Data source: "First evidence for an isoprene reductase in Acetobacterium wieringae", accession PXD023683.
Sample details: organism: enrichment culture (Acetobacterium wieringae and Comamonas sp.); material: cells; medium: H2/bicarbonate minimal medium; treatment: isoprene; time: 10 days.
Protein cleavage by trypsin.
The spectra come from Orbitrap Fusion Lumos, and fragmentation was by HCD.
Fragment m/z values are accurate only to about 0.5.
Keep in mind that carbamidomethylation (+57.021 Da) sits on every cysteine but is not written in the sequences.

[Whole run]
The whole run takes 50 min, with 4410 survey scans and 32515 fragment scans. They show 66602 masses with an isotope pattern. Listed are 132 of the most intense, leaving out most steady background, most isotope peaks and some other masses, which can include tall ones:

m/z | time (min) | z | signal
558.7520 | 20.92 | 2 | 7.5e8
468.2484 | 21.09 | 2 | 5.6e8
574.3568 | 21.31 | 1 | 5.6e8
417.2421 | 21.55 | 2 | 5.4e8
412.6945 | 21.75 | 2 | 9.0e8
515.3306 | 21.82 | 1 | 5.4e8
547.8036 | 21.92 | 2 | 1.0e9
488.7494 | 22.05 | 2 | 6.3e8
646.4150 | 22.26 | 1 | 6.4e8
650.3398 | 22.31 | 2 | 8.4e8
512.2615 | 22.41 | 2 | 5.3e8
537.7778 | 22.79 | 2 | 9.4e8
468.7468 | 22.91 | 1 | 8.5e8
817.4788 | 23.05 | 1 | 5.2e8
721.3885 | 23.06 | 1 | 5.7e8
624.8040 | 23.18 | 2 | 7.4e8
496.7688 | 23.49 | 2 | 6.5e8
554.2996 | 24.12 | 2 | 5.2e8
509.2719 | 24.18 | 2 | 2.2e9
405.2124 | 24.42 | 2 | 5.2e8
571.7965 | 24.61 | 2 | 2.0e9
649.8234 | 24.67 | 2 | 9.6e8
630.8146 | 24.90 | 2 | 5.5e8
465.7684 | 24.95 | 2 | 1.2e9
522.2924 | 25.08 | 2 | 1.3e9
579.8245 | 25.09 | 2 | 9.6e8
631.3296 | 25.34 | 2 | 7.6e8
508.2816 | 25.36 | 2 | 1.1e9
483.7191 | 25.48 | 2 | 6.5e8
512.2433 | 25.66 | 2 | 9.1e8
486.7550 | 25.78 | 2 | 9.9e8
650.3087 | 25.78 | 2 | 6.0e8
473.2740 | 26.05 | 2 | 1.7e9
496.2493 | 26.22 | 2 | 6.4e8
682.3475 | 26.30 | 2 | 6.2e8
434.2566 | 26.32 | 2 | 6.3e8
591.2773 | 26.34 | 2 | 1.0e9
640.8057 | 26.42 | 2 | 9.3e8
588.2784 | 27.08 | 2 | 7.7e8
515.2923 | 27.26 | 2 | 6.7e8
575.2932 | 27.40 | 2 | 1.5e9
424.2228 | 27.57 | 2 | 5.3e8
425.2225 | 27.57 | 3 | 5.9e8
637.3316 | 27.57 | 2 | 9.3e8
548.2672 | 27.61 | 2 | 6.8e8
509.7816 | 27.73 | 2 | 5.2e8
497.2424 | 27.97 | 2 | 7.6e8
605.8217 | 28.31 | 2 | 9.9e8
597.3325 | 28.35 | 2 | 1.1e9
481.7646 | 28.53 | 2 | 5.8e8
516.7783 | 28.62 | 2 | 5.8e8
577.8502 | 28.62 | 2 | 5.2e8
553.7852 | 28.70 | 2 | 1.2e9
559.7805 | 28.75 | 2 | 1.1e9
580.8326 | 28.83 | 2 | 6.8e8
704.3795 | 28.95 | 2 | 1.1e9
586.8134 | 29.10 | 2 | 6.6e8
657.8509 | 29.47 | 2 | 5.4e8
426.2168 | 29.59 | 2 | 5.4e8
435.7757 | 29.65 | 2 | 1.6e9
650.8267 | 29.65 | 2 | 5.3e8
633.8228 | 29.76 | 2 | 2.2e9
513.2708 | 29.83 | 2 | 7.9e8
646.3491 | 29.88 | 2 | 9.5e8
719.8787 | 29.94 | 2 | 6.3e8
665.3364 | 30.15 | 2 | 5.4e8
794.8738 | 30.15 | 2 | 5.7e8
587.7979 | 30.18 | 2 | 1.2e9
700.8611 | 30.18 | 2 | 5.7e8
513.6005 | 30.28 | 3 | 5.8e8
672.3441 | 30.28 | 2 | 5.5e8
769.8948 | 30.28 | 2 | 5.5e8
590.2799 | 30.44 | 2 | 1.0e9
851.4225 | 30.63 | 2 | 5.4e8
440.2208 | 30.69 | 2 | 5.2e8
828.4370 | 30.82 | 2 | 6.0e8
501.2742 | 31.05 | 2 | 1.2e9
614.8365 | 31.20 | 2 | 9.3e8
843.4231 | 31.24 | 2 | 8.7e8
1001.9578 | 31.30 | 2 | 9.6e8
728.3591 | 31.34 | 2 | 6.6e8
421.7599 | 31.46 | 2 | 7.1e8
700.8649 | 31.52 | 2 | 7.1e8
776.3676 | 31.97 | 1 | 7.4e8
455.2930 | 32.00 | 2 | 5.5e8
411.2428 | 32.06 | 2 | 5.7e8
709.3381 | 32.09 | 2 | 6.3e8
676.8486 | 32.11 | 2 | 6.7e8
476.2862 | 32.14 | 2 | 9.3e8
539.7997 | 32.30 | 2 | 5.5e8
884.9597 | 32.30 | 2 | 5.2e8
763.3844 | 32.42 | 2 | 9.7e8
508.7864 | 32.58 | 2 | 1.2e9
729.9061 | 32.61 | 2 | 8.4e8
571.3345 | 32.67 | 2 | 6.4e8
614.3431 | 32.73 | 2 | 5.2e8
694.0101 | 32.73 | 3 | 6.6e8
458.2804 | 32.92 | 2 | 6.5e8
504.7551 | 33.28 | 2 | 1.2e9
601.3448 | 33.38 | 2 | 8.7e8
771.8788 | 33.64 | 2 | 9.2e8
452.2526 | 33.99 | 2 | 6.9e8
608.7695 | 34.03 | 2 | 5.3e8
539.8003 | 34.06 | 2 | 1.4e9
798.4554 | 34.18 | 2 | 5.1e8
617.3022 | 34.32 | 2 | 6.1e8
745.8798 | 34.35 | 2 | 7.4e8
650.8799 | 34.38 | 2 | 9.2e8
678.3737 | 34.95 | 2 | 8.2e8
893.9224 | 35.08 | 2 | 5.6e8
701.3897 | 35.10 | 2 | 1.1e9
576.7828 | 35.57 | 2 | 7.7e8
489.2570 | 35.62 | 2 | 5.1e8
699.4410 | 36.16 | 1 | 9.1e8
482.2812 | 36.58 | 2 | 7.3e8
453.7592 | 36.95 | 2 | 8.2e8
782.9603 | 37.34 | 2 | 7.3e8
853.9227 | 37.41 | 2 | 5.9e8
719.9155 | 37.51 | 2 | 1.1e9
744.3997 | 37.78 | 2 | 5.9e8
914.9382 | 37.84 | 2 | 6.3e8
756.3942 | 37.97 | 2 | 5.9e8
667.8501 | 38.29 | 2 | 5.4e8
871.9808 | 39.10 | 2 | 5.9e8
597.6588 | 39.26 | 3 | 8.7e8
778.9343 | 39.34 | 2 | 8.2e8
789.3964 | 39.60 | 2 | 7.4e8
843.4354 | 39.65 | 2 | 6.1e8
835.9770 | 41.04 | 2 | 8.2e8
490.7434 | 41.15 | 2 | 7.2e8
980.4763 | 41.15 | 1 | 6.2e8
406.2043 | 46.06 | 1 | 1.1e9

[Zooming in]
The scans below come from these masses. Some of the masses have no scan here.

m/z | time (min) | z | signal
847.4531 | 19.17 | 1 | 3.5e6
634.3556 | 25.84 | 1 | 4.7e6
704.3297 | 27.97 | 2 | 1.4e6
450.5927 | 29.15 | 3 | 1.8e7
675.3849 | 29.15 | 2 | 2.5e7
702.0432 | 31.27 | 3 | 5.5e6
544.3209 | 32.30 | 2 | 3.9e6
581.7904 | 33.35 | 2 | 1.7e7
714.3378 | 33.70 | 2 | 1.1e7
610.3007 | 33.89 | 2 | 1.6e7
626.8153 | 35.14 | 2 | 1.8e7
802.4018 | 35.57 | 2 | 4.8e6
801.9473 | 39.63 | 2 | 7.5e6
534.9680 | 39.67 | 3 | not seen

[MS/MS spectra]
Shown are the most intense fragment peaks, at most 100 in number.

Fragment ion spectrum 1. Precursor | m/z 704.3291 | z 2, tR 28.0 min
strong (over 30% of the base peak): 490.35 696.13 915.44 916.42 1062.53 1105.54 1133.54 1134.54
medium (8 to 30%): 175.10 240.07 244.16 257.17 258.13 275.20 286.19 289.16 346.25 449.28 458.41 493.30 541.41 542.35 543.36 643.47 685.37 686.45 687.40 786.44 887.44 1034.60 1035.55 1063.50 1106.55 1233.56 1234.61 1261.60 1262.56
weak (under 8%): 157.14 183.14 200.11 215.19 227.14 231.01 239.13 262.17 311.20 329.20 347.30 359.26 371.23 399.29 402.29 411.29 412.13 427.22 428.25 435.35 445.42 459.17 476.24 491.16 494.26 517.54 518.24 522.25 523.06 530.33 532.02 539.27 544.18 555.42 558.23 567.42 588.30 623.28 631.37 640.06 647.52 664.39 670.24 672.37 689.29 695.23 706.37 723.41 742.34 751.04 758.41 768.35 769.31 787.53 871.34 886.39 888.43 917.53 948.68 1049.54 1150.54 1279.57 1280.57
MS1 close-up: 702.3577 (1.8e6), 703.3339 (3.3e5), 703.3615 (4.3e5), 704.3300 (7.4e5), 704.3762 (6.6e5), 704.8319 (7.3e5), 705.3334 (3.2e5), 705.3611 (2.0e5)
Suggested sequence: SRDYYTEFAQK
Match confidence: 0.99
Runners-up: none
Peak identities: b2-NH3 = 227.14, b2 = 244.16, y2-H2O = 257.17, y2-NH3 = 258.13, y2 = 275.20, y3-NH3 = 329.20, y3 = 346.25, b3 = 359.26, b7(2+) = 458.41, y4 = 493.30, b4 = 522.25, b5 = 685.37, y6-NH3 = 706.37, y6 = 723.41, a6 = 758.41, b6-H2O = 768.35, b6 = 786.44, b6+i = 787.53, y7 = 886.39, a7 = 887.44, b7 = 915.44, b7+i = 916.42, y8 = 1049.54, b8 = 1062.53, b8+i = 1063.50, a9 = 1105.54, b9 = 1133.54, b9+i = 1134.54, a10 = 1233.56, b10 = 1261.60, b10+i = 1262.56

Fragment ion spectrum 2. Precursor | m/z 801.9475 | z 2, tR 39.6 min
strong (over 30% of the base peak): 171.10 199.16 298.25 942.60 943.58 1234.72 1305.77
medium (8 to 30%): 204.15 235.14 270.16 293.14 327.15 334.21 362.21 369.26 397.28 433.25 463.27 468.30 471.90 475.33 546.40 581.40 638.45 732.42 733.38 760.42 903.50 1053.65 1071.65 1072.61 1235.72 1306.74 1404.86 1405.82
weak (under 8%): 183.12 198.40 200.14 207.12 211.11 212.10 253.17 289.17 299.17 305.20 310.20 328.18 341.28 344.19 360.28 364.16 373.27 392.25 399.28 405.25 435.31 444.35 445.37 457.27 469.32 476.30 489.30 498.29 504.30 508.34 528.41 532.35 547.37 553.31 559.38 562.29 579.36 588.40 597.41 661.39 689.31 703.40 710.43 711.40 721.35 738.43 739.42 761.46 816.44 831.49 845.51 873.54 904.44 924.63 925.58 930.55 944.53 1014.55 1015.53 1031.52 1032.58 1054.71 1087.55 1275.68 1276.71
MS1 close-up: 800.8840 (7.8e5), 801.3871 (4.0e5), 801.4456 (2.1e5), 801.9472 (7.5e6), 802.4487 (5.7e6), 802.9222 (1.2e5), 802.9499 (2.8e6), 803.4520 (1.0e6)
Suggested sequence: VVVAYEPIWAIGTGK
Match confidence: 0.99
Runners-up: none
Peak identities: a2 = 171.10, b2 = 199.16, y2 = 204.15, a3 = 270.16, b3 = 298.25, y3 = 305.20, a4 = 341.28, y4-H2O = 344.19, y4 = 362.21, b4 = 369.26, y5-H2O = 457.27, y9(2+) = 471.90, y5 = 475.33, y5+i = 476.30, a5 = 504.30, y6-H2O = 528.41, b5 = 532.35, y6 = 546.40, y6+i = 547.37, b6 = 661.39, y7 = 732.42, y7+i = 733.38, y8 = 845.51, y9-H2O = 924.63, y9 = 942.60, y9+i = 943.58, y10-H2O = 1053.65, y10-H2O+i = 1054.71, y10 = 1071.65, y10+i = 1072.61, y11 = 1234.72, y11+i = 1235.72, y12 = 1305.77, y12+i = 1306.74, y13 = 1404.86, y13+i = 1405.82

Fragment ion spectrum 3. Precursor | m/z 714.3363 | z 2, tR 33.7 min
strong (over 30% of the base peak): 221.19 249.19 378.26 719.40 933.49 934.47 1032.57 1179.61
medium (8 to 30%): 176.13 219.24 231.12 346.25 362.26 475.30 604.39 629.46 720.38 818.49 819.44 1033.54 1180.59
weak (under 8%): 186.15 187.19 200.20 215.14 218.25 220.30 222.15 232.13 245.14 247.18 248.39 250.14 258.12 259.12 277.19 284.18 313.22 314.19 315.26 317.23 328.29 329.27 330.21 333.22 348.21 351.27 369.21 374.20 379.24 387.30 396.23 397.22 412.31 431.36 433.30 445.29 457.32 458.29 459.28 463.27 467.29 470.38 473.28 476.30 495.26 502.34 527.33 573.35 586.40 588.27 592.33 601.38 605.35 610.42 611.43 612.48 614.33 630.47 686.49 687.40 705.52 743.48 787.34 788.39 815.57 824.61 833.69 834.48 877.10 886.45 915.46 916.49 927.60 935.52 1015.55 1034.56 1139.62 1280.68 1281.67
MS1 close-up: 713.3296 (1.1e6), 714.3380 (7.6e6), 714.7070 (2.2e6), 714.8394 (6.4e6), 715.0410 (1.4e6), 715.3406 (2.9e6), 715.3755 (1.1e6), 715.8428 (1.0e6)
Suggested sequence: FTFVDVDEEQAK
Match confidence: 0.99
Runners-up: none
Peak identities: y2-H2O = 200.20, y2 = 218.25, a2 = 221.19, b2-H2O = 231.12, b2 = 249.19, y3-H2O = 328.29, y3-NH3 = 329.27, y3 = 346.25, b3-H2O = 378.26, b3 = 396.23, b3+i = 397.22, y4-H2O = 457.32, y4 = 475.30, y4+i = 476.30, b4 = 495.26, y5-H2O = 586.40, b5-H2O = 592.33, y5 = 604.39, y5+i = 605.35, b5 = 610.42, y6 = 719.40, y6+i = 720.38, y7 = 818.49, y7+i = 819.44, y8-H2O = 915.46, y8-NH3 = 916.49, y8 = 933.49, y8+i = 934.47, y9-NH3 = 1015.55, y9 = 1032.57, y9+i = 1033.54, y10 = 1179.61, y10+i = 1180.59, y11 = 1280.68, b11 = 1281.67

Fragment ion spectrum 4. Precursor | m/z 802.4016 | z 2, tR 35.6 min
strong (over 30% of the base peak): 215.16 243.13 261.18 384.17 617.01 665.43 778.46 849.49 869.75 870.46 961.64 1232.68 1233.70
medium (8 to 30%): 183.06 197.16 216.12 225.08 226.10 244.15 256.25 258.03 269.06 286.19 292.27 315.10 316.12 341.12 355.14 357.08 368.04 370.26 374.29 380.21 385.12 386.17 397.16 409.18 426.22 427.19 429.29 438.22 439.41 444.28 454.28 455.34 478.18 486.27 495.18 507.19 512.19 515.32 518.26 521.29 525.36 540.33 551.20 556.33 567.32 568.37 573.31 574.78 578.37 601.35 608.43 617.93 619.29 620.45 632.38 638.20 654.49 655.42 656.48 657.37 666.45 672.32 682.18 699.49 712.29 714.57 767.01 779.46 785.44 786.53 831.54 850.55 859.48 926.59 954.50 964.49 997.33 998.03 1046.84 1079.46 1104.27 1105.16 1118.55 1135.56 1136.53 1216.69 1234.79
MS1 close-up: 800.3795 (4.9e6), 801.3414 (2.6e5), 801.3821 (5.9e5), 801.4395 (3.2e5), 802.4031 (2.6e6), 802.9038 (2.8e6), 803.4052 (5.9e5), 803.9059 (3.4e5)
Suggested sequence: ELEPGNDALSGFINK
Match confidence: 0.99
Runners-up: none
Peak identities: a2 = 215.16, b2-H2O = 225.08, b2 = 243.13, y2 = 261.18, y3 = 374.29, y4 = 521.29, y11(2+) = 568.37, y5 = 578.37, y12(2+) = 617.01, y6 = 665.43, y6+i = 666.45, y7 = 778.46, y8 = 849.49, y8+i = 850.55, y9 = 964.49, y11-NH3 = 1118.55, y11 = 1135.56, y12 = 1232.68

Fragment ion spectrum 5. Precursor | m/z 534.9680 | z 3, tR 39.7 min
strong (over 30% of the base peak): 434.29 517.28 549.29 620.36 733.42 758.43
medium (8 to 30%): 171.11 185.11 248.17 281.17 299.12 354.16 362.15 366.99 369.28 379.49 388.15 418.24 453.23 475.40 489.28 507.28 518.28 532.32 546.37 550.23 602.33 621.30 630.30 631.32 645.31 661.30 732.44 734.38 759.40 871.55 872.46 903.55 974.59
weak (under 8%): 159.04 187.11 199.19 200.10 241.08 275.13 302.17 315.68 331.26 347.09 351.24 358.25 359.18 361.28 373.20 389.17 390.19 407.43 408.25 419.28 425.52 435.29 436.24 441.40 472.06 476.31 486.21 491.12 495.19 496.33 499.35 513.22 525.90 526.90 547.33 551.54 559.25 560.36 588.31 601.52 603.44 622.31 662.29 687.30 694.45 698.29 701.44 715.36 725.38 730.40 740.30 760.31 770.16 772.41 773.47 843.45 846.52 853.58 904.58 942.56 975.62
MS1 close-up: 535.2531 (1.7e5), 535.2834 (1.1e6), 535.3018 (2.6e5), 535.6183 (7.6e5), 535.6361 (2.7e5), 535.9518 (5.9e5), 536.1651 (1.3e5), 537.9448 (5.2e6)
Same neutral mass as scan 2, in a different charge state and at about the same time. The peaks in common include scan 2's b4, b5, b6, y4, y5, y6, y7 and y9.
Suggested sequence: VVVAYEPIWAIGTGK
Match confidence: 0.99
Runners-up: none
Peak identities: immonium W = 159.04, a2 = 171.11, y2-NH3 = 187.11, b2 = 199.19, b4-H2O = 351.24, y4 = 362.15, y7(2+) = 366.99, b4 = 369.28, y5 = 475.40, b5 = 532.32, y6 = 546.37, y6+i = 547.33, b6 = 661.30, b6+i = 662.29, y7 = 732.44, b7 = 758.43, b7+i = 759.40, b8 = 871.55, b8+i = 872.46, y9 = 942.56

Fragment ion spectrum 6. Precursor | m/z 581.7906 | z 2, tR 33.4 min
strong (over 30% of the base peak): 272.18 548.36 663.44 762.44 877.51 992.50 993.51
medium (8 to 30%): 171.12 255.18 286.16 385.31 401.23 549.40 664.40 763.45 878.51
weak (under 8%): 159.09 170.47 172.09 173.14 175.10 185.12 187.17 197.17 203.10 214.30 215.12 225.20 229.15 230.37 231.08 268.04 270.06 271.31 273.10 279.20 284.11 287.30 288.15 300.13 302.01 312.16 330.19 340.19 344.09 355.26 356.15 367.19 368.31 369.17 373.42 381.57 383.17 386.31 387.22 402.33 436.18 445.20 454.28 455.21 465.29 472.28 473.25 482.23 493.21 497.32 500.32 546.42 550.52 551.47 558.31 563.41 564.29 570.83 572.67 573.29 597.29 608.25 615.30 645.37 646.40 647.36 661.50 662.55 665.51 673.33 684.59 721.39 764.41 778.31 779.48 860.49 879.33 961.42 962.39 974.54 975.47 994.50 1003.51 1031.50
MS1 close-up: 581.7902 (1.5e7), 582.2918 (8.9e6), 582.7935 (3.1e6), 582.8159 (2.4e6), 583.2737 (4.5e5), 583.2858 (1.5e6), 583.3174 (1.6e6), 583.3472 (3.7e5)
Suggested sequence: GLDDVDYLPR
Match confidence: 0.99
Runners-up: none
Peak identities: b2 = 171.12, y1 = 175.10, y2-NH3 = 255.18, y2 = 272.18, b3 = 286.16, y3-NH3 = 368.31, b4-H2O = 383.17, y3 = 385.31, y3+i = 386.31, b4 = 401.23, b4+i = 402.33, a5 = 472.28, b5 = 500.32, y4 = 548.36, y4+i = 549.40, y5 = 663.44, y5+i = 664.40, y6 = 762.44, y6+i = 763.45, y7 = 877.51, y7+i = 878.51, y8-H2O = 974.54, y8 = 992.50, y8+i = 993.51

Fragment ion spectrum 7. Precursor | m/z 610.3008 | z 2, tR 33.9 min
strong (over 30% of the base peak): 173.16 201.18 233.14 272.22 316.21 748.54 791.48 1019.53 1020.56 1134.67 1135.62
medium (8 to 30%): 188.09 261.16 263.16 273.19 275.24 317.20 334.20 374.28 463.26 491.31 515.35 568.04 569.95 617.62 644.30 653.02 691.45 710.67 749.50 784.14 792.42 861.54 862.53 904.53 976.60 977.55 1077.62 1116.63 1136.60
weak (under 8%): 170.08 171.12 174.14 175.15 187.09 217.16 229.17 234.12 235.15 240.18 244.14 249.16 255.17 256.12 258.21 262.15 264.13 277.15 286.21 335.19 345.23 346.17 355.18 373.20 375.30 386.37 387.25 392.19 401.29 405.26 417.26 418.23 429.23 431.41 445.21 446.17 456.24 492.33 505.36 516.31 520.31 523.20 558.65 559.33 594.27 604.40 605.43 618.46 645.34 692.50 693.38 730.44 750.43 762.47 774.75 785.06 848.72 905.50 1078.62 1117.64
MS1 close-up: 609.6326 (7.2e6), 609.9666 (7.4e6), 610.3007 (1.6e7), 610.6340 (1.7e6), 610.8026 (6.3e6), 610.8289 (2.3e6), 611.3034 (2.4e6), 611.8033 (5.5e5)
Suggested sequence: SIDIFEQDPR
Match confidence: 0.99
Runners-up: none
Peak identities: a2 = 173.16, y1 = 175.15, b2 = 201.18, y2-NH3 = 255.17, y2 = 272.22, b3 = 316.21, y3 = 387.25, a4 = 401.29, b4 = 429.23, y4 = 515.35, y4+i = 516.31, y5 = 644.30, y5+i = 645.34, y6 = 791.48, y6+i = 792.42, y7 = 904.53, y7+i = 905.50, y8 = 1019.53, y8+i = 1020.56

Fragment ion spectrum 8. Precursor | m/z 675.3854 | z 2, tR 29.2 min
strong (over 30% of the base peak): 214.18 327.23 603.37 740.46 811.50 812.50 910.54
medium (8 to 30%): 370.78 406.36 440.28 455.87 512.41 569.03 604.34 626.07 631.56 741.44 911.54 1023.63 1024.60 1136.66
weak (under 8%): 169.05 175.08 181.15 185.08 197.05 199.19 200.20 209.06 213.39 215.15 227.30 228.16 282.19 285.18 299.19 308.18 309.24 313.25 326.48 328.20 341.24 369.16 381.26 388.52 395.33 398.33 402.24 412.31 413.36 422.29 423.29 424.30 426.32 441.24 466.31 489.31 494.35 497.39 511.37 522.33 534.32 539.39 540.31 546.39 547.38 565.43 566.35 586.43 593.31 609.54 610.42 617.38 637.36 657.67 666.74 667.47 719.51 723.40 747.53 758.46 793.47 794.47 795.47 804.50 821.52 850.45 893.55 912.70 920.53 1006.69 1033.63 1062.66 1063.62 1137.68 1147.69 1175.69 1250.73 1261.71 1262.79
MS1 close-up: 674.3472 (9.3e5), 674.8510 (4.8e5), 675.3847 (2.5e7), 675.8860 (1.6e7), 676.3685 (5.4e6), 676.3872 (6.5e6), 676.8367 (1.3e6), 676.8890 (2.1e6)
Suggested sequence: VNLLVAHGGSNIR
Match confidence: 0.99
Runners-up: none
Peak identities: y1 = 175.08, b2-NH3 = 197.05, b2 = 214.18, a3 = 299.19, b3 = 327.23, y7(2+) = 370.78, y8(2+) = 406.36, a4 = 412.31, b4-NH3 = 423.29, b4-NH3+i = 424.30, b4 = 440.28, b4+i = 441.24, y9(2+) = 455.87, a5 = 511.37, y10(2+) = 512.41, b5 = 539.39, b5+i = 540.31, y5 = 546.39, y5+i = 547.38, y11(2+) = 569.03, y6 = 603.37, y6+i = 604.34, b6 = 610.42, y12(2+) = 626.07, a7 = 719.51, y7-NH3 = 723.40, y7 = 740.46, y7+i = 741.44, b7 = 747.53, y8-NH3 = 794.47, y8-NH3+i = 795.47, y8 = 811.50, y8+i = 812.50, y9-NH3 = 893.55, y9 = 910.54, y9+i = 911.54, y10 = 1023.63, y10+i = 1024.60, b11 = 1062.66, b11+i = 1063.62, y11 = 1136.66, y11+i = 1137.68

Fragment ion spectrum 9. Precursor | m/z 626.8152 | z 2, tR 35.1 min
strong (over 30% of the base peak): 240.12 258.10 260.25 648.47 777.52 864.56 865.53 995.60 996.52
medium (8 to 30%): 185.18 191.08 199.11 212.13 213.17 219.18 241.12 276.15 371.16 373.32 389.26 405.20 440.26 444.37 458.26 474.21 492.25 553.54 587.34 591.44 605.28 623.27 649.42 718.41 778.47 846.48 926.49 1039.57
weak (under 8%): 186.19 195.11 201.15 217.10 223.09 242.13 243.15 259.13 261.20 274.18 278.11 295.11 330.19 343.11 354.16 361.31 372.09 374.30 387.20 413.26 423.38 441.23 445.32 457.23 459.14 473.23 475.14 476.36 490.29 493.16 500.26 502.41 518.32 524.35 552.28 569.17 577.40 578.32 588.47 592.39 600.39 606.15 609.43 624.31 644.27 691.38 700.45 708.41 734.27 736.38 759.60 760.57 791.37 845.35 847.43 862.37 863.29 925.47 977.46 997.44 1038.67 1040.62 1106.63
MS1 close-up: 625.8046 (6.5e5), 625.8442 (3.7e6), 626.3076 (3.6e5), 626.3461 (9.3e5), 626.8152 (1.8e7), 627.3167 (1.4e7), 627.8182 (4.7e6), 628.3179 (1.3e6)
Suggested sequence: EQMSEGFAILK
Match confidence: 0.99
Runners-up: none
Peak identities: b2-H2O = 240.12, b2 = 258.10, y2 = 260.25, b3-H2O = 371.16, y3 = 373.32, y3+i = 374.30, b3 or y7(2+) = 389.26, y4 = 444.37, y4+i = 445.32, b4-H2O = 458.26, b4 = 476.36, y10-H2O(2+) = 553.54, b5-H2O = 587.34, b5-H2O+i = 588.47, y5 = 591.44, y5+i = 592.39, b5 = 605.28, b5+i = 606.15, b6-H2O = 644.27, y6 = 648.47, y6+i = 649.42, y7 = 777.52, y7+i = 778.47, b7-H2O = 791.37, y8-H2O = 846.48, b8-H2O = 862.37, y8 = 864.56, y8+i = 865.53, y9 = 995.60, y9+i = 996.52

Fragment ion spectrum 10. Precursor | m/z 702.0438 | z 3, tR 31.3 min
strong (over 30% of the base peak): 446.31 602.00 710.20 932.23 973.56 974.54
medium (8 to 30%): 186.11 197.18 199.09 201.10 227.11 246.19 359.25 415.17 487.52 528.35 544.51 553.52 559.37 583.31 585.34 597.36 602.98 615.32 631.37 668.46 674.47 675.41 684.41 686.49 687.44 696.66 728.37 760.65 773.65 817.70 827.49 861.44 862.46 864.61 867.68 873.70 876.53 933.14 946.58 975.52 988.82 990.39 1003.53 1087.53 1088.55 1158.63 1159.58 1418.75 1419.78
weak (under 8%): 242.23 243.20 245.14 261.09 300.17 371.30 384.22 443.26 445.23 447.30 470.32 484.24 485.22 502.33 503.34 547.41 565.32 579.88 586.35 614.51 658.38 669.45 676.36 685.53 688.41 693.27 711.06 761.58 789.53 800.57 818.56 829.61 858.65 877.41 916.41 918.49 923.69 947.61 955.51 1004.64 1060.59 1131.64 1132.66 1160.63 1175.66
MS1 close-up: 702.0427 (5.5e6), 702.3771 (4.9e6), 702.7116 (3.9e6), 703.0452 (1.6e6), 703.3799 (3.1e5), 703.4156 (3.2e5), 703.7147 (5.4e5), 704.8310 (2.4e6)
Suggested sequence: KIEVDTPYGKPSDDISLVK
Match confidence: 0.99
Runners-up: none
Peak identities: b3(2+) = 186.11, b2 = 242.23, y2 = 246.19, y3 = 359.25, b3 = 371.30, y4 = 446.31, y4+i = 447.30, b4 = 470.32, y9(2+) = 487.52, b9(2+) = 502.33, y5 = 559.37, y11(2+) = 579.88, b5 = 585.34, b5+i = 586.35, b11(2+) = 615.32, b6-H2O = 668.46, y6 = 674.47, b6 = 686.49, b6+i = 687.44, y13(2+) = 710.20, y14(2+) = 760.65, b14(2+) = 773.65, y7 = 789.53, b16-H2O(2+) = 864.61, y16(2+) = 867.68, b16(2+) = 873.70, y8 = 876.53, y8+i = 877.41, a8 = 918.49, y17(2+) = 932.23, b8 = 946.58, b8+i = 947.61, y9-H2O = 955.51, y9 = 973.56, y9+i = 974.54, y18(2+) = 988.82, b9 = 1003.53, b9+i = 1004.64, b10 = 1131.64, b10+i = 1132.66, y11 = 1158.63, y11+i = 1159.58, y13 = 1418.75

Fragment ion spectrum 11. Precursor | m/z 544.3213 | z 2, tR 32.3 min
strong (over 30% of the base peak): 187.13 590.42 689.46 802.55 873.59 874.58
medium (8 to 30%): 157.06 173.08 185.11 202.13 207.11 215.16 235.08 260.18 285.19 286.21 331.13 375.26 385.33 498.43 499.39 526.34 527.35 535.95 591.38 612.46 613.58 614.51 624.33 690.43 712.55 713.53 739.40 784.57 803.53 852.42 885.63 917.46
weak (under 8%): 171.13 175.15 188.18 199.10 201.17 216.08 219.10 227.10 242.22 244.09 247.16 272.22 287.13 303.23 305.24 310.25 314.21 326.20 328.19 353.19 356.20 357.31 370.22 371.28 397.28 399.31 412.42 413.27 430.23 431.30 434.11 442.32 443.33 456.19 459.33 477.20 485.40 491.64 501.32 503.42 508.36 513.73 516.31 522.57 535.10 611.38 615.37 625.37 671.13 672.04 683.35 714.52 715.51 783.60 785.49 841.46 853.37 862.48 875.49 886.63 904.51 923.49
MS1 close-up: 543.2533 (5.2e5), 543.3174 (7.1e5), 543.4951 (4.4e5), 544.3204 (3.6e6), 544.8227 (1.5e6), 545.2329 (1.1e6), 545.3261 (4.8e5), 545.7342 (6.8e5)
Suggested sequence: TIALVSQDLK
Match confidence: 0.99
Runners-up: none
Peak identities: a2 = 187.13, b2 = 215.16, y2-H2O = 242.22, y2 = 260.18, b3 = 286.21, y3 = 375.26, b4 = 399.31, b5 = 498.43, y4 = 503.42, y5 = 590.42, y5+i = 591.38, y6 = 689.46, y6+i = 690.43, b7 = 713.53, b7+i = 714.52, y7-H2O = 784.57, y7 = 802.55, y7+i = 803.53, y8 = 873.59, y8+i = 874.58

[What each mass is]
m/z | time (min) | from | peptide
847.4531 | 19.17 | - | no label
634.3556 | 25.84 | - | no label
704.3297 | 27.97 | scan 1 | SRDYYTEFAQK
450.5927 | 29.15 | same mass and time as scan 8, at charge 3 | VNLLVAHGGSNIR
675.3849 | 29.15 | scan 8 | VNLLVAHGGSNIR
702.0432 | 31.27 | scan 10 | KIEVDTPYGKPSDDISLVK
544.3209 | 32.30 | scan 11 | TIALVSQDLK
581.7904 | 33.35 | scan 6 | GLDDVDYLPR
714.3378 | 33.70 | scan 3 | FTFVDVDEEQAK
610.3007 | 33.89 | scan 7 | SIDIFEQDPR
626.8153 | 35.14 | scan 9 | EQMSEGFAILK
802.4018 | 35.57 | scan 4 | ELEPGNDALSGFINK
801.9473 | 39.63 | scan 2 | VVVAYEPIWAIGTGK
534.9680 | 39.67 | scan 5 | VVVAYEPIWAIGTGK